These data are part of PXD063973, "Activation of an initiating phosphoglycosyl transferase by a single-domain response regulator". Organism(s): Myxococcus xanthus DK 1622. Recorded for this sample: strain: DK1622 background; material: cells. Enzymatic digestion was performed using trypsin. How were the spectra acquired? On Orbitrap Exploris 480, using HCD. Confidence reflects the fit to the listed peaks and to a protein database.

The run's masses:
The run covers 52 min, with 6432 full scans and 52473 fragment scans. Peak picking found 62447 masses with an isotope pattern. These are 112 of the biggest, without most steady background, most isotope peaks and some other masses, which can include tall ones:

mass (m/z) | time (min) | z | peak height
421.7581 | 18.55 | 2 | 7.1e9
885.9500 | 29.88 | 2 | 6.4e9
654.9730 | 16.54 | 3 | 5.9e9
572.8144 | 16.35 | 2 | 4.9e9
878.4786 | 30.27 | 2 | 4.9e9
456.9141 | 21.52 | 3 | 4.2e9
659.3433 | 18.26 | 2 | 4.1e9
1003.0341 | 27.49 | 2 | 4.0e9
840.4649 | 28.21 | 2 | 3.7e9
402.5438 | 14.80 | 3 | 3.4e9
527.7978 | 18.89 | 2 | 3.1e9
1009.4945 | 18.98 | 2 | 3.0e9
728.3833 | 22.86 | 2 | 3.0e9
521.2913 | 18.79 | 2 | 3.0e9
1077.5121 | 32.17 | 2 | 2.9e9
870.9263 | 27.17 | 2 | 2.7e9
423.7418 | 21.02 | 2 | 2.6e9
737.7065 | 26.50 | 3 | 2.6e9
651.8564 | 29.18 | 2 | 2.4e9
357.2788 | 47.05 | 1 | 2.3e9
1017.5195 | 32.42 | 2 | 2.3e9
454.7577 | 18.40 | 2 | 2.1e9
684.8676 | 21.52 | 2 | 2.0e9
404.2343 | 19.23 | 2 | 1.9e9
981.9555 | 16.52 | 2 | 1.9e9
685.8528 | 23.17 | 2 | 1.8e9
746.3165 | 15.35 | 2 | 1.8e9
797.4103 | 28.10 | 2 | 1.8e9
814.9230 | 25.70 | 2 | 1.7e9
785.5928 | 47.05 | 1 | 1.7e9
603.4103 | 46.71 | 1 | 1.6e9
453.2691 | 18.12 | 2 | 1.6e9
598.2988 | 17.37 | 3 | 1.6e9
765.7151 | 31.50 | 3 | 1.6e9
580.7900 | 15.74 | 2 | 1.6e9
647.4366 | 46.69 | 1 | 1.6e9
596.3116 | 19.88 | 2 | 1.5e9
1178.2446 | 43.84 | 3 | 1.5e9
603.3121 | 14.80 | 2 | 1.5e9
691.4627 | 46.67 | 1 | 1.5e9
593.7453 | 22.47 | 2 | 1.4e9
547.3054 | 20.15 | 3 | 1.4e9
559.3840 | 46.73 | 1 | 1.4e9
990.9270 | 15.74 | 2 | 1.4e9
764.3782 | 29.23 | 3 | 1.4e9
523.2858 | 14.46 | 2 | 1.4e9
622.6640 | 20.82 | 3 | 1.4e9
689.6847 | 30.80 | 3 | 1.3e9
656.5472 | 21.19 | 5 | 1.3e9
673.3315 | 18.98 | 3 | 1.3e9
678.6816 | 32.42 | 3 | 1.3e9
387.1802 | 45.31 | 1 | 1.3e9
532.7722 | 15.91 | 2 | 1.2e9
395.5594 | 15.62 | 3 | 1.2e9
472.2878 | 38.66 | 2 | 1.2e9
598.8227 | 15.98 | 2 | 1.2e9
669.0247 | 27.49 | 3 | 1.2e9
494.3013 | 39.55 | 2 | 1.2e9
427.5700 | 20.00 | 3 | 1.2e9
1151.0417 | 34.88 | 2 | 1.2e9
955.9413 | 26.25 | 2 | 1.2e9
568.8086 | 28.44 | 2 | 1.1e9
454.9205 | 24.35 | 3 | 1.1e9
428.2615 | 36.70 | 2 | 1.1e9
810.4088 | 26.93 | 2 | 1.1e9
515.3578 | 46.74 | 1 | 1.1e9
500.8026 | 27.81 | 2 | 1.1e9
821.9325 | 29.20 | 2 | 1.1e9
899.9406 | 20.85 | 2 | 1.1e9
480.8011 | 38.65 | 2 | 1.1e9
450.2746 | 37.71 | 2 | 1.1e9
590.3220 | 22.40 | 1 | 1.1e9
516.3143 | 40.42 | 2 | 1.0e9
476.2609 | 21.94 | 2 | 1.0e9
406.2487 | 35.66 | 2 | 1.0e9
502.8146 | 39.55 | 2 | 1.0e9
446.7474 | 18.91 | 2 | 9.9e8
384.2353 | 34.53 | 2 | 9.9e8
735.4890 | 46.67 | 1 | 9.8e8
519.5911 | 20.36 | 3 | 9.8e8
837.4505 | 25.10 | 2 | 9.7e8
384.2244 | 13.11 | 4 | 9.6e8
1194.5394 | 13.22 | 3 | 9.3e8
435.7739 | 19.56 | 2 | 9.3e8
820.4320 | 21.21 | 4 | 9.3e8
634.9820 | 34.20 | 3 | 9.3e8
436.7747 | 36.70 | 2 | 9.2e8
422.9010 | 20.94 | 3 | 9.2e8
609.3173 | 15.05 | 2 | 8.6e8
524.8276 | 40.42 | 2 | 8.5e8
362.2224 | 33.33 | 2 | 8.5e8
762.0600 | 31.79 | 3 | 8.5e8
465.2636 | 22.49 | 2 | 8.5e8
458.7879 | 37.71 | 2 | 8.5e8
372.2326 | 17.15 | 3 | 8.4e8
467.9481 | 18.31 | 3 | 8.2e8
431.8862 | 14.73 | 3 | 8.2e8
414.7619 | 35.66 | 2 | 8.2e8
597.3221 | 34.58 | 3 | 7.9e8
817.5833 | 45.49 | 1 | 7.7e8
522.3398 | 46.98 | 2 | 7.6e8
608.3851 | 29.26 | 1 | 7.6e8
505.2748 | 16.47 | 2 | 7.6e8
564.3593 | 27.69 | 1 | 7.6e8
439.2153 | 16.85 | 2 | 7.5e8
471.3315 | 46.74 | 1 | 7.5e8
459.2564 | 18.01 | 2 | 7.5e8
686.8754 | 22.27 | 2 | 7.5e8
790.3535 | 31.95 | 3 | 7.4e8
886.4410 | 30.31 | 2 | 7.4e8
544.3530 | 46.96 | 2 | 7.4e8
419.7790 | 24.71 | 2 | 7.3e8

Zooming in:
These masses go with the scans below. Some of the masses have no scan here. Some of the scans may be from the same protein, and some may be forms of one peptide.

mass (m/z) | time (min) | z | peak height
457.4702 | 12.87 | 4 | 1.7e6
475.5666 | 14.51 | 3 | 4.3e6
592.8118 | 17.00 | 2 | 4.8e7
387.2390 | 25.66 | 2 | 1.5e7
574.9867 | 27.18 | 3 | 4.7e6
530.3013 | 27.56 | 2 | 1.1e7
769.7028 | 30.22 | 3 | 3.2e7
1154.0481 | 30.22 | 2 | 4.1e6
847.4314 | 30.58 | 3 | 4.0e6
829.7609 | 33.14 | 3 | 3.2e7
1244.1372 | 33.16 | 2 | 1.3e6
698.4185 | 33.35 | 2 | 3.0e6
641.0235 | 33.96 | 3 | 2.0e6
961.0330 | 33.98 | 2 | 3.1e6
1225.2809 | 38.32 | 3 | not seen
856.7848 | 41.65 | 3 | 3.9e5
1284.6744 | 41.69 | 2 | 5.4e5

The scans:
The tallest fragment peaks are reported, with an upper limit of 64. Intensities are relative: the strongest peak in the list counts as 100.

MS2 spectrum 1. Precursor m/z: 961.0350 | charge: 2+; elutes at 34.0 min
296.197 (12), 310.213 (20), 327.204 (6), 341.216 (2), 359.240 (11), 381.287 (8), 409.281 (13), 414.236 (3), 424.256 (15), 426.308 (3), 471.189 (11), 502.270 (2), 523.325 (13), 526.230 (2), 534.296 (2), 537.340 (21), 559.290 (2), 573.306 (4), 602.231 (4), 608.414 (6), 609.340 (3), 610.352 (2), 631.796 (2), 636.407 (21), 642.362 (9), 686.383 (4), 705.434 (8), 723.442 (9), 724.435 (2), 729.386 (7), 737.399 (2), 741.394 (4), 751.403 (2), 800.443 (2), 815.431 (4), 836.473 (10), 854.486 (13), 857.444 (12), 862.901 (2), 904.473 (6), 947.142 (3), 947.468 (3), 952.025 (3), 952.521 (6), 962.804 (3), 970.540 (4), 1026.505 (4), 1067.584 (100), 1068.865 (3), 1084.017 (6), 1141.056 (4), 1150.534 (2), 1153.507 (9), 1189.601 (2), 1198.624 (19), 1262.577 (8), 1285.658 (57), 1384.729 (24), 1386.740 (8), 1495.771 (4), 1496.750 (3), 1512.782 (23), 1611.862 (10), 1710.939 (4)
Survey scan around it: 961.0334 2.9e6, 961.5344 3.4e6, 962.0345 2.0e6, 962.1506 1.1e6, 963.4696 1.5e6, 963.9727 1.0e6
Match: LPVVQVSMPLGASPADIAR (confident)
Protein: Dioxygenase (MXAN_5878, Q1D008)
Peak assignments: 296.197 int(PVV), 310.213 b3, 327.204 int(VVQ), 359.240 y3, 381.287 a4, 409.281 b4, 414.236 int(VQVS), 424.256 int(PVVQ), 523.325 int(PVVQV), 534.296 y11 2+, 537.340 b5, 608.414 a6, 610.352 int(PVVQVS), 636.407 b6, 642.362 y6, 705.434 b7-H2O, 723.442 b7, 729.386 y7, 836.473 b8-H2O, 854.486 b8, 857.444 y9, 952.025 precursor-H2O 2+, 952.521 precursor-NH3 2+, 970.540 y10, 1067.584 y11, 1198.624 y12, 1285.658 y13, 1384.729 y14, 1495.771 y15-NH3, 1512.782 y15, 1611.862 y16, 1710.939 y17

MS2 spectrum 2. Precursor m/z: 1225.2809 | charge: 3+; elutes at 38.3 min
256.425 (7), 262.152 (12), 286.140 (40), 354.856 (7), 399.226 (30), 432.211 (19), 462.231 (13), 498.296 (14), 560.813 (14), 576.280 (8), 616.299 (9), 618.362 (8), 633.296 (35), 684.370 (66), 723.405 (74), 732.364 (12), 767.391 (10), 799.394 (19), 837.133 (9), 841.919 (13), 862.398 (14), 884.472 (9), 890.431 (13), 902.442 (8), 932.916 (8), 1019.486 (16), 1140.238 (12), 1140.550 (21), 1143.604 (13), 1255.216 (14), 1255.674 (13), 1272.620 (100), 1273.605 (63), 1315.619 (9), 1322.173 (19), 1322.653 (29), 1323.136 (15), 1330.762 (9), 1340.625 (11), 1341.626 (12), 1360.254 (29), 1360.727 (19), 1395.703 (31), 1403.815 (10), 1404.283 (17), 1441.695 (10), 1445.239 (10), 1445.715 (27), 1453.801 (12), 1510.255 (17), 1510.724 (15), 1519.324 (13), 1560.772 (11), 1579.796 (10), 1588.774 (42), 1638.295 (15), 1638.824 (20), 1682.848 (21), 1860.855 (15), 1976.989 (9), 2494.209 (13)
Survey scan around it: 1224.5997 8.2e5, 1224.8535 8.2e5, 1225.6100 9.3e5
Match: DGLLVGTEVFVPGTYALGSDPSSDLRLDDPSVEPR (probable)
Protein: FHA domain-containing protein (BHS09_06560, A0AAE6KR20)
Peak assignments: 286.140 b3, 399.226 b4, 498.296 b5, 684.370 y6, 767.391 b8-H2O, 799.394 y7, 841.919 y15 2+, 884.472 b9, 890.431 y16-H2O 2+, 1019.486 y19-NH3 2+, 1272.620 y24 2+, 1322.173 y25 2+, 1395.703 y26 2+, 1445.239 y27 2+, 1579.796 y30-H2O 2+, 1588.774 y30 2+, 1638.295 y31 2+, 1682.848 y15

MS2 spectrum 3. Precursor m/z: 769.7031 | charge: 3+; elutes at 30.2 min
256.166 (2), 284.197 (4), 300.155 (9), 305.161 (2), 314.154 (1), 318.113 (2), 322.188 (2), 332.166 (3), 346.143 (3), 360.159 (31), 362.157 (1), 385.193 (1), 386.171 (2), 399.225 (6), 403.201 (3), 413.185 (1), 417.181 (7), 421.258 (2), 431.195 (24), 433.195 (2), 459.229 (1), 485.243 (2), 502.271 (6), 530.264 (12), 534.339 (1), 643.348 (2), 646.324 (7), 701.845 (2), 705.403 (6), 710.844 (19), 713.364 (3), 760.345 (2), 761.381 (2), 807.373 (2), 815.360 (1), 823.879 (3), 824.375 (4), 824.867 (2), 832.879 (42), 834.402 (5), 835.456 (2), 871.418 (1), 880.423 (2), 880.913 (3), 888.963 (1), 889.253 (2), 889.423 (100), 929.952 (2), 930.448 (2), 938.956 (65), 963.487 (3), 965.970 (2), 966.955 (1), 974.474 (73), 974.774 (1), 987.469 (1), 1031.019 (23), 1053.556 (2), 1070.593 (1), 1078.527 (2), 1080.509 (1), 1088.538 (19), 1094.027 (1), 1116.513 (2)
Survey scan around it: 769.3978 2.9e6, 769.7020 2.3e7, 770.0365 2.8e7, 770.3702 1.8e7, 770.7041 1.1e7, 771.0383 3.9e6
Match: MDIAVIEDEGRDEEGNLVFR (confident)
Protein: MaoC domain protein (MXAN_4673, Q1D3D4)
Peak assignments: 284.197 int(IAV), 300.155 int(DIA), 305.161 y2-NH3, 322.188 y2, 332.166 a3, 360.159 b3, 399.225 int(DIAV), 403.201 a4, 413.185 b4-H2O, 421.258 y3, 431.195 b4, 502.271 a5, 530.264 b5, 534.339 y4, 643.348 b6, 646.324 y11 2+, 701.845 y12-H2O 2+, 705.403 y6, 710.844 y12 2+, 823.879 y14-H2O 2+, 824.375 y14-H2O 2+ iso1, 832.879 y14 2+, 880.423 y15-H2O 2+, 880.913 y15-NH3 2+, 889.423 y15 2+, 929.952 y16-H2O 2+, 930.448 y16-NH3 2+, 938.956 y16 2+, 963.487 y8, 974.474 y17 2+, 1031.019 y18 2+, 1088.538 y19 2+

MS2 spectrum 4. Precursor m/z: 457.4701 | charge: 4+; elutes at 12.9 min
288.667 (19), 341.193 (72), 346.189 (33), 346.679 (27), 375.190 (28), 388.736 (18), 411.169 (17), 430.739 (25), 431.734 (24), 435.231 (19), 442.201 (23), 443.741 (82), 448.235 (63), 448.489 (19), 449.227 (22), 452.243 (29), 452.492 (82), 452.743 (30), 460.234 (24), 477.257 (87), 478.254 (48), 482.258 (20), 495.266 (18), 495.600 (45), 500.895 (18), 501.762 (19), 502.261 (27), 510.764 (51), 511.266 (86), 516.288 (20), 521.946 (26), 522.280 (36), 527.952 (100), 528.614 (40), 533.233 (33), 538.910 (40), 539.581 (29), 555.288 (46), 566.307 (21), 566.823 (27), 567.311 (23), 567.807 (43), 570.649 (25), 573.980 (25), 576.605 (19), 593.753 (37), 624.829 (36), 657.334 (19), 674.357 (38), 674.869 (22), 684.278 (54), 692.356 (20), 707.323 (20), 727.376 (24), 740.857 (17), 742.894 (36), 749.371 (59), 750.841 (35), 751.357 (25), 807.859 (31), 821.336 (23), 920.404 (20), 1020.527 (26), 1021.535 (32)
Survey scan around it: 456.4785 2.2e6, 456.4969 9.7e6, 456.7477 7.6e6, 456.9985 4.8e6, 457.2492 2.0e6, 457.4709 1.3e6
Match: VINSNLHEVHGC[Carbamidomethyl]YER (confident)
Protein: FHA domain-containing protein (BHS09_06560, A0AAE6KR20)
Peak assignments: 411.169 y6 2+, 495.266 b9-NH3 2+, 500.895 y12 3+, 538.910 y13 3+, 576.605 y14 3+, 593.753 y9 2+, 684.278 y5, 707.323 y11 2+, 750.841 y12 2+, 807.859 y13 2+, 821.336 y6, 920.404 y7
Looks chimeric with: NKPHVNIGTIGHVDHGK/4 at m/z 456.50, with 341.193 y3, 477.257 b4, 555.288 y5, 749.371 y7, 1020.527 y10

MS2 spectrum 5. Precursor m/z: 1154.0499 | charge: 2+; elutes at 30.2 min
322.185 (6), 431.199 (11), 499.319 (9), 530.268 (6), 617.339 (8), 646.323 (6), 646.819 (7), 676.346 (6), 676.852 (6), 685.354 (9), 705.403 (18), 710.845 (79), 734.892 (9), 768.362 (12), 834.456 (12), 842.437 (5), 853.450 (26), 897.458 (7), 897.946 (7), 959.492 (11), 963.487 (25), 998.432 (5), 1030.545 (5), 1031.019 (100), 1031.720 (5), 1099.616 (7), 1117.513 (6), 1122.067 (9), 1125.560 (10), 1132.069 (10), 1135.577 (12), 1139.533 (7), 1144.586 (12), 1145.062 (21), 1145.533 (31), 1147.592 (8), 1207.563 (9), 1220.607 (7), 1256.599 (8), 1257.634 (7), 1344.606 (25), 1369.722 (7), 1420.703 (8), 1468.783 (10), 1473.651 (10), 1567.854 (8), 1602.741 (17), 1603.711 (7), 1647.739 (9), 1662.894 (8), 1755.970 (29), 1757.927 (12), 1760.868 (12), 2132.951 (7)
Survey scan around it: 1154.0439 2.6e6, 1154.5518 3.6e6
The same neutral mass as scan 3, at another charge and at about the same time. The peaks in common include that scan's b4, b5, y2, y6, y8, y11 2+, y12 2+ and y18 2+.
Match: MDIAVIEDEGRDEEGNLVFR (confident)
Protein: MaoC domain protein (MXAN_4673, Q1D3D4)
Peak assignments: 322.185 y2, 431.199 b4, 530.268 b5, 646.323 y11 2+, 646.819 y11 2+ iso1, 705.403 y6, 710.845 y12 2+, 768.362 y13 2+, 834.456 y7, 963.487 y8, 998.432 b9-H2O, 1031.019 y18 2+, 1145.062 precursor-H2O 2+, 1145.533 precursor-NH3 2+, 1344.606 b12, 1420.703 y12, 1473.651 b13, 1647.739 y14-NH3, 2132.951 b19

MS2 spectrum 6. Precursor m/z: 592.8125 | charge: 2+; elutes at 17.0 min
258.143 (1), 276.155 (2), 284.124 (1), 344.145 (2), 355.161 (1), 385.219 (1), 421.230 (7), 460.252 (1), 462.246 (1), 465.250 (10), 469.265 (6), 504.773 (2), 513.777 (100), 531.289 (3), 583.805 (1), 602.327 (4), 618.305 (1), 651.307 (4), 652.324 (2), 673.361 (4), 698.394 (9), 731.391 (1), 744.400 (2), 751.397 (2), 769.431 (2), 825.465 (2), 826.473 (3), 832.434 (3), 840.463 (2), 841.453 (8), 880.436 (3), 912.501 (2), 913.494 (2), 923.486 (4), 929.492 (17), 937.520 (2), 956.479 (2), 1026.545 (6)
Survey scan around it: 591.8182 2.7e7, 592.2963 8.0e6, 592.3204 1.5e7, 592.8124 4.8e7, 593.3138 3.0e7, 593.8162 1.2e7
Match: ASPPTLNEVEK (confident)
Protein: MaoC domain protein (MXAN_4673, Q1D3D4)
Peak assignments: 258.143 y2-H2O, 276.155 y2, 465.250 y8 2+, 504.773 y9-H2O 2+, 513.777 y9 2+, 583.805 precursor-H2O 2+, 618.305 y5, 731.391 y6, 832.434 y7, 929.492 y8, 1026.545 y9
Looks chimeric with: DMPAAPGQQLR/2 at m/z 592.30, with 698.394 y6, 769.431 y7, 840.463 y8, 937.520 y9

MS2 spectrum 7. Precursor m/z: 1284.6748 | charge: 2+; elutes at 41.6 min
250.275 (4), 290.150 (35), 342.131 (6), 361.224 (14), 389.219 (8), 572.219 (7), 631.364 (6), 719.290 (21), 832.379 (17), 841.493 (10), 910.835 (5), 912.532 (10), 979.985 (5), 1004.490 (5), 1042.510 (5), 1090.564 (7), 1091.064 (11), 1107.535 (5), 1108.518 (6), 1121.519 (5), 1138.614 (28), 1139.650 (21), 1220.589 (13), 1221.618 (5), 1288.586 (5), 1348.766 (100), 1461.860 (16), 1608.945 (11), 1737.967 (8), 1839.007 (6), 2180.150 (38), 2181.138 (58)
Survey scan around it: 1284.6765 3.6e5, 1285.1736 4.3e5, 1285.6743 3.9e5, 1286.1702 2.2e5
Match: FAAVPDETEFIPLPEAPLPVRYP (confident)
Protein: Pirin family protein (MXAN_4358, Q1D492)
Peak assignments: 290.150 b3, 342.131 int(PDE), 361.224 a4, 389.219 b4, 572.219 int(PDETE), 631.364 y5, 719.290 int(PDETEF), 841.493 y7, 912.532 y8, 1090.564 y19 2+, 1091.064 y19 2+ iso1, 1138.614 y10, 1220.589 b11, 1348.766 y12, 1461.860 y13, 1608.945 y14, 1737.967 y15, 1839.007 y16, 2180.150 y19, 2181.138 y19 iso1

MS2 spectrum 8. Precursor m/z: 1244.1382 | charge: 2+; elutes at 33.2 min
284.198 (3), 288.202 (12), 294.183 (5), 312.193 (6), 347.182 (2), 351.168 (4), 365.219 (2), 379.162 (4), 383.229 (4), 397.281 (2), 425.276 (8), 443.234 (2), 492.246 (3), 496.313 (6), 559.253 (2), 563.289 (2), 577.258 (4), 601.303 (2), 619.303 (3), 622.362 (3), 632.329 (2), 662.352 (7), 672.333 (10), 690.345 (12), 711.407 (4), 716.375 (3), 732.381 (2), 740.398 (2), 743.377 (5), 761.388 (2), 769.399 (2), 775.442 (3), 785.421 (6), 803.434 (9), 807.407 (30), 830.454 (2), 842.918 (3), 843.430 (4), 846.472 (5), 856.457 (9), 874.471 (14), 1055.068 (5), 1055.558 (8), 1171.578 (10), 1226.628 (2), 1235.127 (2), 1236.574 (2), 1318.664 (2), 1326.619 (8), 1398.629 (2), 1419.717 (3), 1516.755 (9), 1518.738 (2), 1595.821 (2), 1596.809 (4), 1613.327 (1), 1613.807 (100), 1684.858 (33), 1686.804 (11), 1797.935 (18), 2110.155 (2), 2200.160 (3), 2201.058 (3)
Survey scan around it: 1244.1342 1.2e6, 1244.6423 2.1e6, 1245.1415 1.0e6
Match: ASGYPTIIAPPTFPASFHSAADLR (confident)
Protein: MaoC domain protein (MXAN_4673, Q1D3D4)
Peak assignments: 288.202 y2, 294.183 int(PTI-H2O), 312.193 int(PTI), 351.168 a4, 379.162 b4, 425.276 int(PTII), 496.313 int(PTIIA), 559.253 b6-H2O, 577.258 b6, 632.329 y6, 662.352 a7, 672.333 b7-H2O, 690.345 b7, 769.399 y7, 785.421 b8-H2O, 803.434 b8, 807.407 y15 2+, 842.918 y16 2+, 846.472 a9, 856.457 b9-H2O, 874.471 b9, 1055.068 y20 2+, 1171.578 y11, 1235.127 precursor-H2O 2+, 1318.664 y12, 1419.717 y13, 1516.755 y14, 1595.821 y15-H2O, 1596.809 y15-NH3, 1613.807 y15, 1684.858 y16, 1797.935 y17

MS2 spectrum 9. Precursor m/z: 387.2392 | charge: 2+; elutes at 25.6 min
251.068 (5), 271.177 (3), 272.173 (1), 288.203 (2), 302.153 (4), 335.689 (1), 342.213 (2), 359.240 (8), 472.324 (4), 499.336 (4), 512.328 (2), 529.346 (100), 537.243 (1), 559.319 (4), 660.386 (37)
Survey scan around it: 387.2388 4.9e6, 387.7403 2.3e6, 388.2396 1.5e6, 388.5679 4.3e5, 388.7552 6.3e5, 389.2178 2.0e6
Match: LMGLALR (confident)
Protein: Response regulator (MXAN_4260, Q1D4I8)
Peak assignments: 271.177 y2-NH3, 288.203 y2, 302.153 b3, 342.213 y3-NH3, 359.240 y3, 472.324 y4, 529.346 y5, 660.386 y6

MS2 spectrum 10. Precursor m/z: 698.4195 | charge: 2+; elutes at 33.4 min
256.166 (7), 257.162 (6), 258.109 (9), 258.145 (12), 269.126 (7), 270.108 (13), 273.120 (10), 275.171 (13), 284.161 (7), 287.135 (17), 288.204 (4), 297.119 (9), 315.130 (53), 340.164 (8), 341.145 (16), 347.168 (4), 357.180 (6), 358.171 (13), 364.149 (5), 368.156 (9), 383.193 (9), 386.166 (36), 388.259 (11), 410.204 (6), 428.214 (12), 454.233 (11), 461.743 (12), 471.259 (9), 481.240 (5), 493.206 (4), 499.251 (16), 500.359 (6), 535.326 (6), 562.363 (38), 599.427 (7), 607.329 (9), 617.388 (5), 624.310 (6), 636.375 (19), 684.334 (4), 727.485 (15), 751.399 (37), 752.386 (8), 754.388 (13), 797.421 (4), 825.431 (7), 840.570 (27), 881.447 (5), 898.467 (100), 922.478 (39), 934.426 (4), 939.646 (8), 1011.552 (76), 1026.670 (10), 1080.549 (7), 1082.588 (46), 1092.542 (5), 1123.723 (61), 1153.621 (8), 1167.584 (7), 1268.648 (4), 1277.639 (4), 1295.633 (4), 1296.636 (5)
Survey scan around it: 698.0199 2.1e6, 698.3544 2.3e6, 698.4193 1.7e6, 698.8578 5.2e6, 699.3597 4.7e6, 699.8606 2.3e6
Match: SGQPSVLQVVILR (confident)
Protein: FHA domain-containing protein (BHS09_06560, A0AAE6KR20)
Peak assignments: 273.120 b3, 284.161 int(PSV), 288.204 y2, 500.359 y4, 562.363 y10 2+, 599.427 y5, 617.388 y11-H2O 2+, 727.485 y6, 797.421 b8, 840.570 y7, 939.646 y8, 1026.670 y9, 1123.723 y10
Looks chimeric with: AGDAALFDTFLQK/2 at m/z 698.86, with 275.171 y2, 315.130 b4, 386.166 b5, 388.259 y3, 499.251 b6, 535.326 y4, 636.375 y5, 751.399 y6, 898.467 y7, 1011.552 y8, 1082.588 y9

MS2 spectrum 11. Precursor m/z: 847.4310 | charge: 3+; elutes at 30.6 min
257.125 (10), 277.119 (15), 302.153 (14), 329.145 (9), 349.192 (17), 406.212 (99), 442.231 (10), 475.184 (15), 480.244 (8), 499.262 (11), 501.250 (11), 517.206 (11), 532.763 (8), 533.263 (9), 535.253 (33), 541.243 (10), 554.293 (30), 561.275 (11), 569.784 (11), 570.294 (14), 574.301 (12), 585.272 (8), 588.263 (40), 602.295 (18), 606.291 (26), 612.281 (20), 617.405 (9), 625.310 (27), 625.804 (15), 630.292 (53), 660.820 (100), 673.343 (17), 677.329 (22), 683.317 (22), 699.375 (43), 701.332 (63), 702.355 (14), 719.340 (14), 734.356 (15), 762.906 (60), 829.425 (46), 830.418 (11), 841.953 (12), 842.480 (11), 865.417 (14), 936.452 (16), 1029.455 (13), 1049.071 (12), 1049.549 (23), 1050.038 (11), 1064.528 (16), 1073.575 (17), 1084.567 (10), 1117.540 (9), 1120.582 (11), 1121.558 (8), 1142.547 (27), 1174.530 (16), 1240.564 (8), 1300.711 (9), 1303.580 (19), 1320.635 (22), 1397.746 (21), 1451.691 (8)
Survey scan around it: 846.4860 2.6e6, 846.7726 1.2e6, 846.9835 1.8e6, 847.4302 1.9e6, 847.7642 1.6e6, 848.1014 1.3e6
Match: SRDDLNAEQLPPSMETLIVAPSR picked at isotope +1 (unlikely)
Protein: Pirin family protein (MXAN_4358, Q1D492), if the peptide is right
Peak assignments: 683.317 b6-H2O, 699.375 y13 2+, 701.332 b6, 1029.455 b9, 1142.547 b10, 1300.711 y12, 1397.746 y13

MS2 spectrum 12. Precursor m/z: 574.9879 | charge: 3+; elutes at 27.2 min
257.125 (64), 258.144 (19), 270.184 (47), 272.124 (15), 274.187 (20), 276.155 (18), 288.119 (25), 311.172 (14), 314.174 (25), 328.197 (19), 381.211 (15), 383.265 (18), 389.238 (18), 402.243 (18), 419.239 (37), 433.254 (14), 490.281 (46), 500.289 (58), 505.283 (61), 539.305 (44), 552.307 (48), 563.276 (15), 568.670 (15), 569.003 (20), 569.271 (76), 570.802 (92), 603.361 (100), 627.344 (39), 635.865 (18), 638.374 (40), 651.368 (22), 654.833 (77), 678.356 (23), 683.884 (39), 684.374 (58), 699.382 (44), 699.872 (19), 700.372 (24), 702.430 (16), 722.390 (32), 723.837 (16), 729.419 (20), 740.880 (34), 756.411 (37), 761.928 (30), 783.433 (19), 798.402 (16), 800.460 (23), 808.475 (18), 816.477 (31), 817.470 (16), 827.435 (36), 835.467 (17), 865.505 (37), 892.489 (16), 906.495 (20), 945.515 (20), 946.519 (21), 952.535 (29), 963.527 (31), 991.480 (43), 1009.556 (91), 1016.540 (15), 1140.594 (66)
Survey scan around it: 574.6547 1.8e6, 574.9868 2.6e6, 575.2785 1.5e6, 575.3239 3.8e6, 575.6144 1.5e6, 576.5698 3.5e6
Match: AQGVLLMGSGGIVHNLR picked at isotope +1 (confident)
Protein: Dioxygenase (MXAN_5878, Q1D008)
Peak assignments: 257.125 b3, 270.184 int(GVL), 383.265 int(GVLL), 402.243 y3, 433.254 y8 2+, 505.283 y10 2+, 539.305 y4, 570.802 y11 2+, 627.344 y12 2+, 638.374 y5, 683.884 y13 2+, 761.928 y15 2+, 808.475 y7, 865.505 y8, 952.535 y9, 1009.556 y10, 1140.594 y11

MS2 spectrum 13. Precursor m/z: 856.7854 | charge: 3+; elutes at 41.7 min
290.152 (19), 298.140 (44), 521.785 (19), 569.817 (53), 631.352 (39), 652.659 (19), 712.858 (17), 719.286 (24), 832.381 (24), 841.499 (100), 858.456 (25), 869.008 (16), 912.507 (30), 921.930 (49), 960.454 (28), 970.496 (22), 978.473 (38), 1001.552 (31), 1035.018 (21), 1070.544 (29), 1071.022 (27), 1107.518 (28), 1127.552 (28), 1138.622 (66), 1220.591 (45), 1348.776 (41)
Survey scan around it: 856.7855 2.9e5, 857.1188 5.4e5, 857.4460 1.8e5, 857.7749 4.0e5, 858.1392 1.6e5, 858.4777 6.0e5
Same neutral mass as scan 7, at another charge and at about the same time. The peaks in common include scan 7's b3, b11, y5, y7, y10 and y12.
Match: FAAVPDETEFIPLPEAPLPVRYP (probable)
Protein: Pirin family protein (MXAN_4358, Q1D492)
Peak assignments: 290.152 b3, 298.140 int(PEA), 569.817 y10 2+, 631.352 y5, 841.499 y7, 960.454 b9, 1107.518 b10, 1138.622 y10, 1220.591 b11, 1348.776 y12

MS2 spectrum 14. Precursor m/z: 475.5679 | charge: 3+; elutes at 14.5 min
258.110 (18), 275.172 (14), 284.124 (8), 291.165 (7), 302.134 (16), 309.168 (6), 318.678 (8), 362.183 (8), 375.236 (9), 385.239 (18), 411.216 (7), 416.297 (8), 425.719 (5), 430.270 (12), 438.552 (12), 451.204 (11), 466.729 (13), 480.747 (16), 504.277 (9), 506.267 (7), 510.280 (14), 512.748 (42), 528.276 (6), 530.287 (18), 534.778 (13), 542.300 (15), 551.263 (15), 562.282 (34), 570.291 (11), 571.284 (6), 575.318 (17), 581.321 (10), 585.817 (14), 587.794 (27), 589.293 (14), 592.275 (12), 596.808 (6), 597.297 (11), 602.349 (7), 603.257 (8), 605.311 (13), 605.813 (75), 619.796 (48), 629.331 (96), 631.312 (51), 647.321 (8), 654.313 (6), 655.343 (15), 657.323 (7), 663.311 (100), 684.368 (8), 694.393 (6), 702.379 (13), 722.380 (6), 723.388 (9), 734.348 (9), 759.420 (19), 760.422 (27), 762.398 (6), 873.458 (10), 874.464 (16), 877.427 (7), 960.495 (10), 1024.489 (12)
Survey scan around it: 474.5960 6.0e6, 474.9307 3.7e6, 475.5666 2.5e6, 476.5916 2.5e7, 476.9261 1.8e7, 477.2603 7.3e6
Match: VSDVFERPGM[Oxidation]SGK (confident)
Protein: MaoC domain protein (MXAN_4673, Q1D3D4)
Peak assignments: 284.124 b3-H2O, 291.165 y3, 302.134 b3, 480.747 y9-CH4SO 2+, 512.748 y9 2+, 528.276 y6-CH4SO, 530.287 y10-CH4SO 2+, 562.282 y10 2+, 587.794 y11-CH4SO 2+, 592.275 y6, 619.796 y11 2+, 631.312 y12-CH4SO 2+, 663.311 y12 2+, 877.427 y8, 960.495 y9-CH4SO, 1024.489 y9
Looks chimeric with: KKEQDAFAESLR/3 at m/z 474.59, with 375.236 y3, 504.277 y4, 575.318 y5, 722.380 y6

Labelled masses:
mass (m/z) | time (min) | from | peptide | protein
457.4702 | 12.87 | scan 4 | VINSNLHEVHGC[Carbamidomethyl]YER | FHA domain-containing protein (A0AAE6KR20)
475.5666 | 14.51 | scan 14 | VSDVFERPGM[Oxidation]SGK | MaoC domain protein (Q1D3D4)
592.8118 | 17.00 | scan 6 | ASPPTLNEVEK | MaoC domain protein (Q1D3D4)
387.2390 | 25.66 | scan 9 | LMGLALR | Response regulator (Q1D4I8)
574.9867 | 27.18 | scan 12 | AQGVLLMGSGGIVHNLR picked at isotope +1 | Dioxygenase (Q1D008)
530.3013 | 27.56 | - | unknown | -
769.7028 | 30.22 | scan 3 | MDIAVIEDEGRDEEGNLVFR | MaoC domain protein (Q1D3D4)
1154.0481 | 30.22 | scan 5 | MDIAVIEDEGRDEEGNLVFR | MaoC domain protein (Q1D3D4)
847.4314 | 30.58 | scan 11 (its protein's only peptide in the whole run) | SRDDLNAEQLPPSMETLIVAPSR picked at isotope +1 (only a guess) | Pirin family protein (Q1D492), if the peptide is right (rests on one peptide)
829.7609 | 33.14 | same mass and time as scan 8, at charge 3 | ASGYPTIIAPPTFPASFHSAADLR | MaoC domain protein (Q1D3D4)
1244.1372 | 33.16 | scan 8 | ASGYPTIIAPPTFPASFHSAADLR | MaoC domain protein (Q1D3D4)
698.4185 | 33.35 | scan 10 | SGQPSVLQVVILR | FHA domain-containing protein (A0AAE6KR20)
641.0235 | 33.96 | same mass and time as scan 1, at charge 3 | LPVVQVSMPLGASPADIAR | Dioxygenase (Q1D008)
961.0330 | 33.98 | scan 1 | LPVVQVSMPLGASPADIAR | Dioxygenase (Q1D008)
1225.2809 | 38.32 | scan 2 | DGLLVGTEVFVPGTYALGSDPSSDLRLDDPSVEPR | FHA domain-containing protein (A0AAE6KR20)
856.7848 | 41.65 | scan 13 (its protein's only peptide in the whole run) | FAAVPDETEFIPLPEAPLPVRYP | Pirin family protein (Q1D492) (rests on one peptide)
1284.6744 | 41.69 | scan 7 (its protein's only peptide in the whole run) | FAAVPDETEFIPLPEAPLPVRYP | Pirin family protein (Q1D492) (rests on one peptide)

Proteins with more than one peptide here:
- Scans 1 and 12: 2 peptides of Dioxygenase (MXAN_5878, Q1D008). These scans cover residues 157-175 and 185-201 of its 291 residues.
- Scans 2, 4 and 10: 3 peptides of FHA domain-containing protein (BHS09_06560, A0AAE6KR20). These scans cover residues 2-49 and 669-683 of its 756 residues.
- Scans 3, 5, 6, 8 and 14: 4 peptides of MaoC domain protein (MXAN_4673, Q1D3D4). These scans cover residues 10-20, 45-68 and 103-135 of its 149 residues.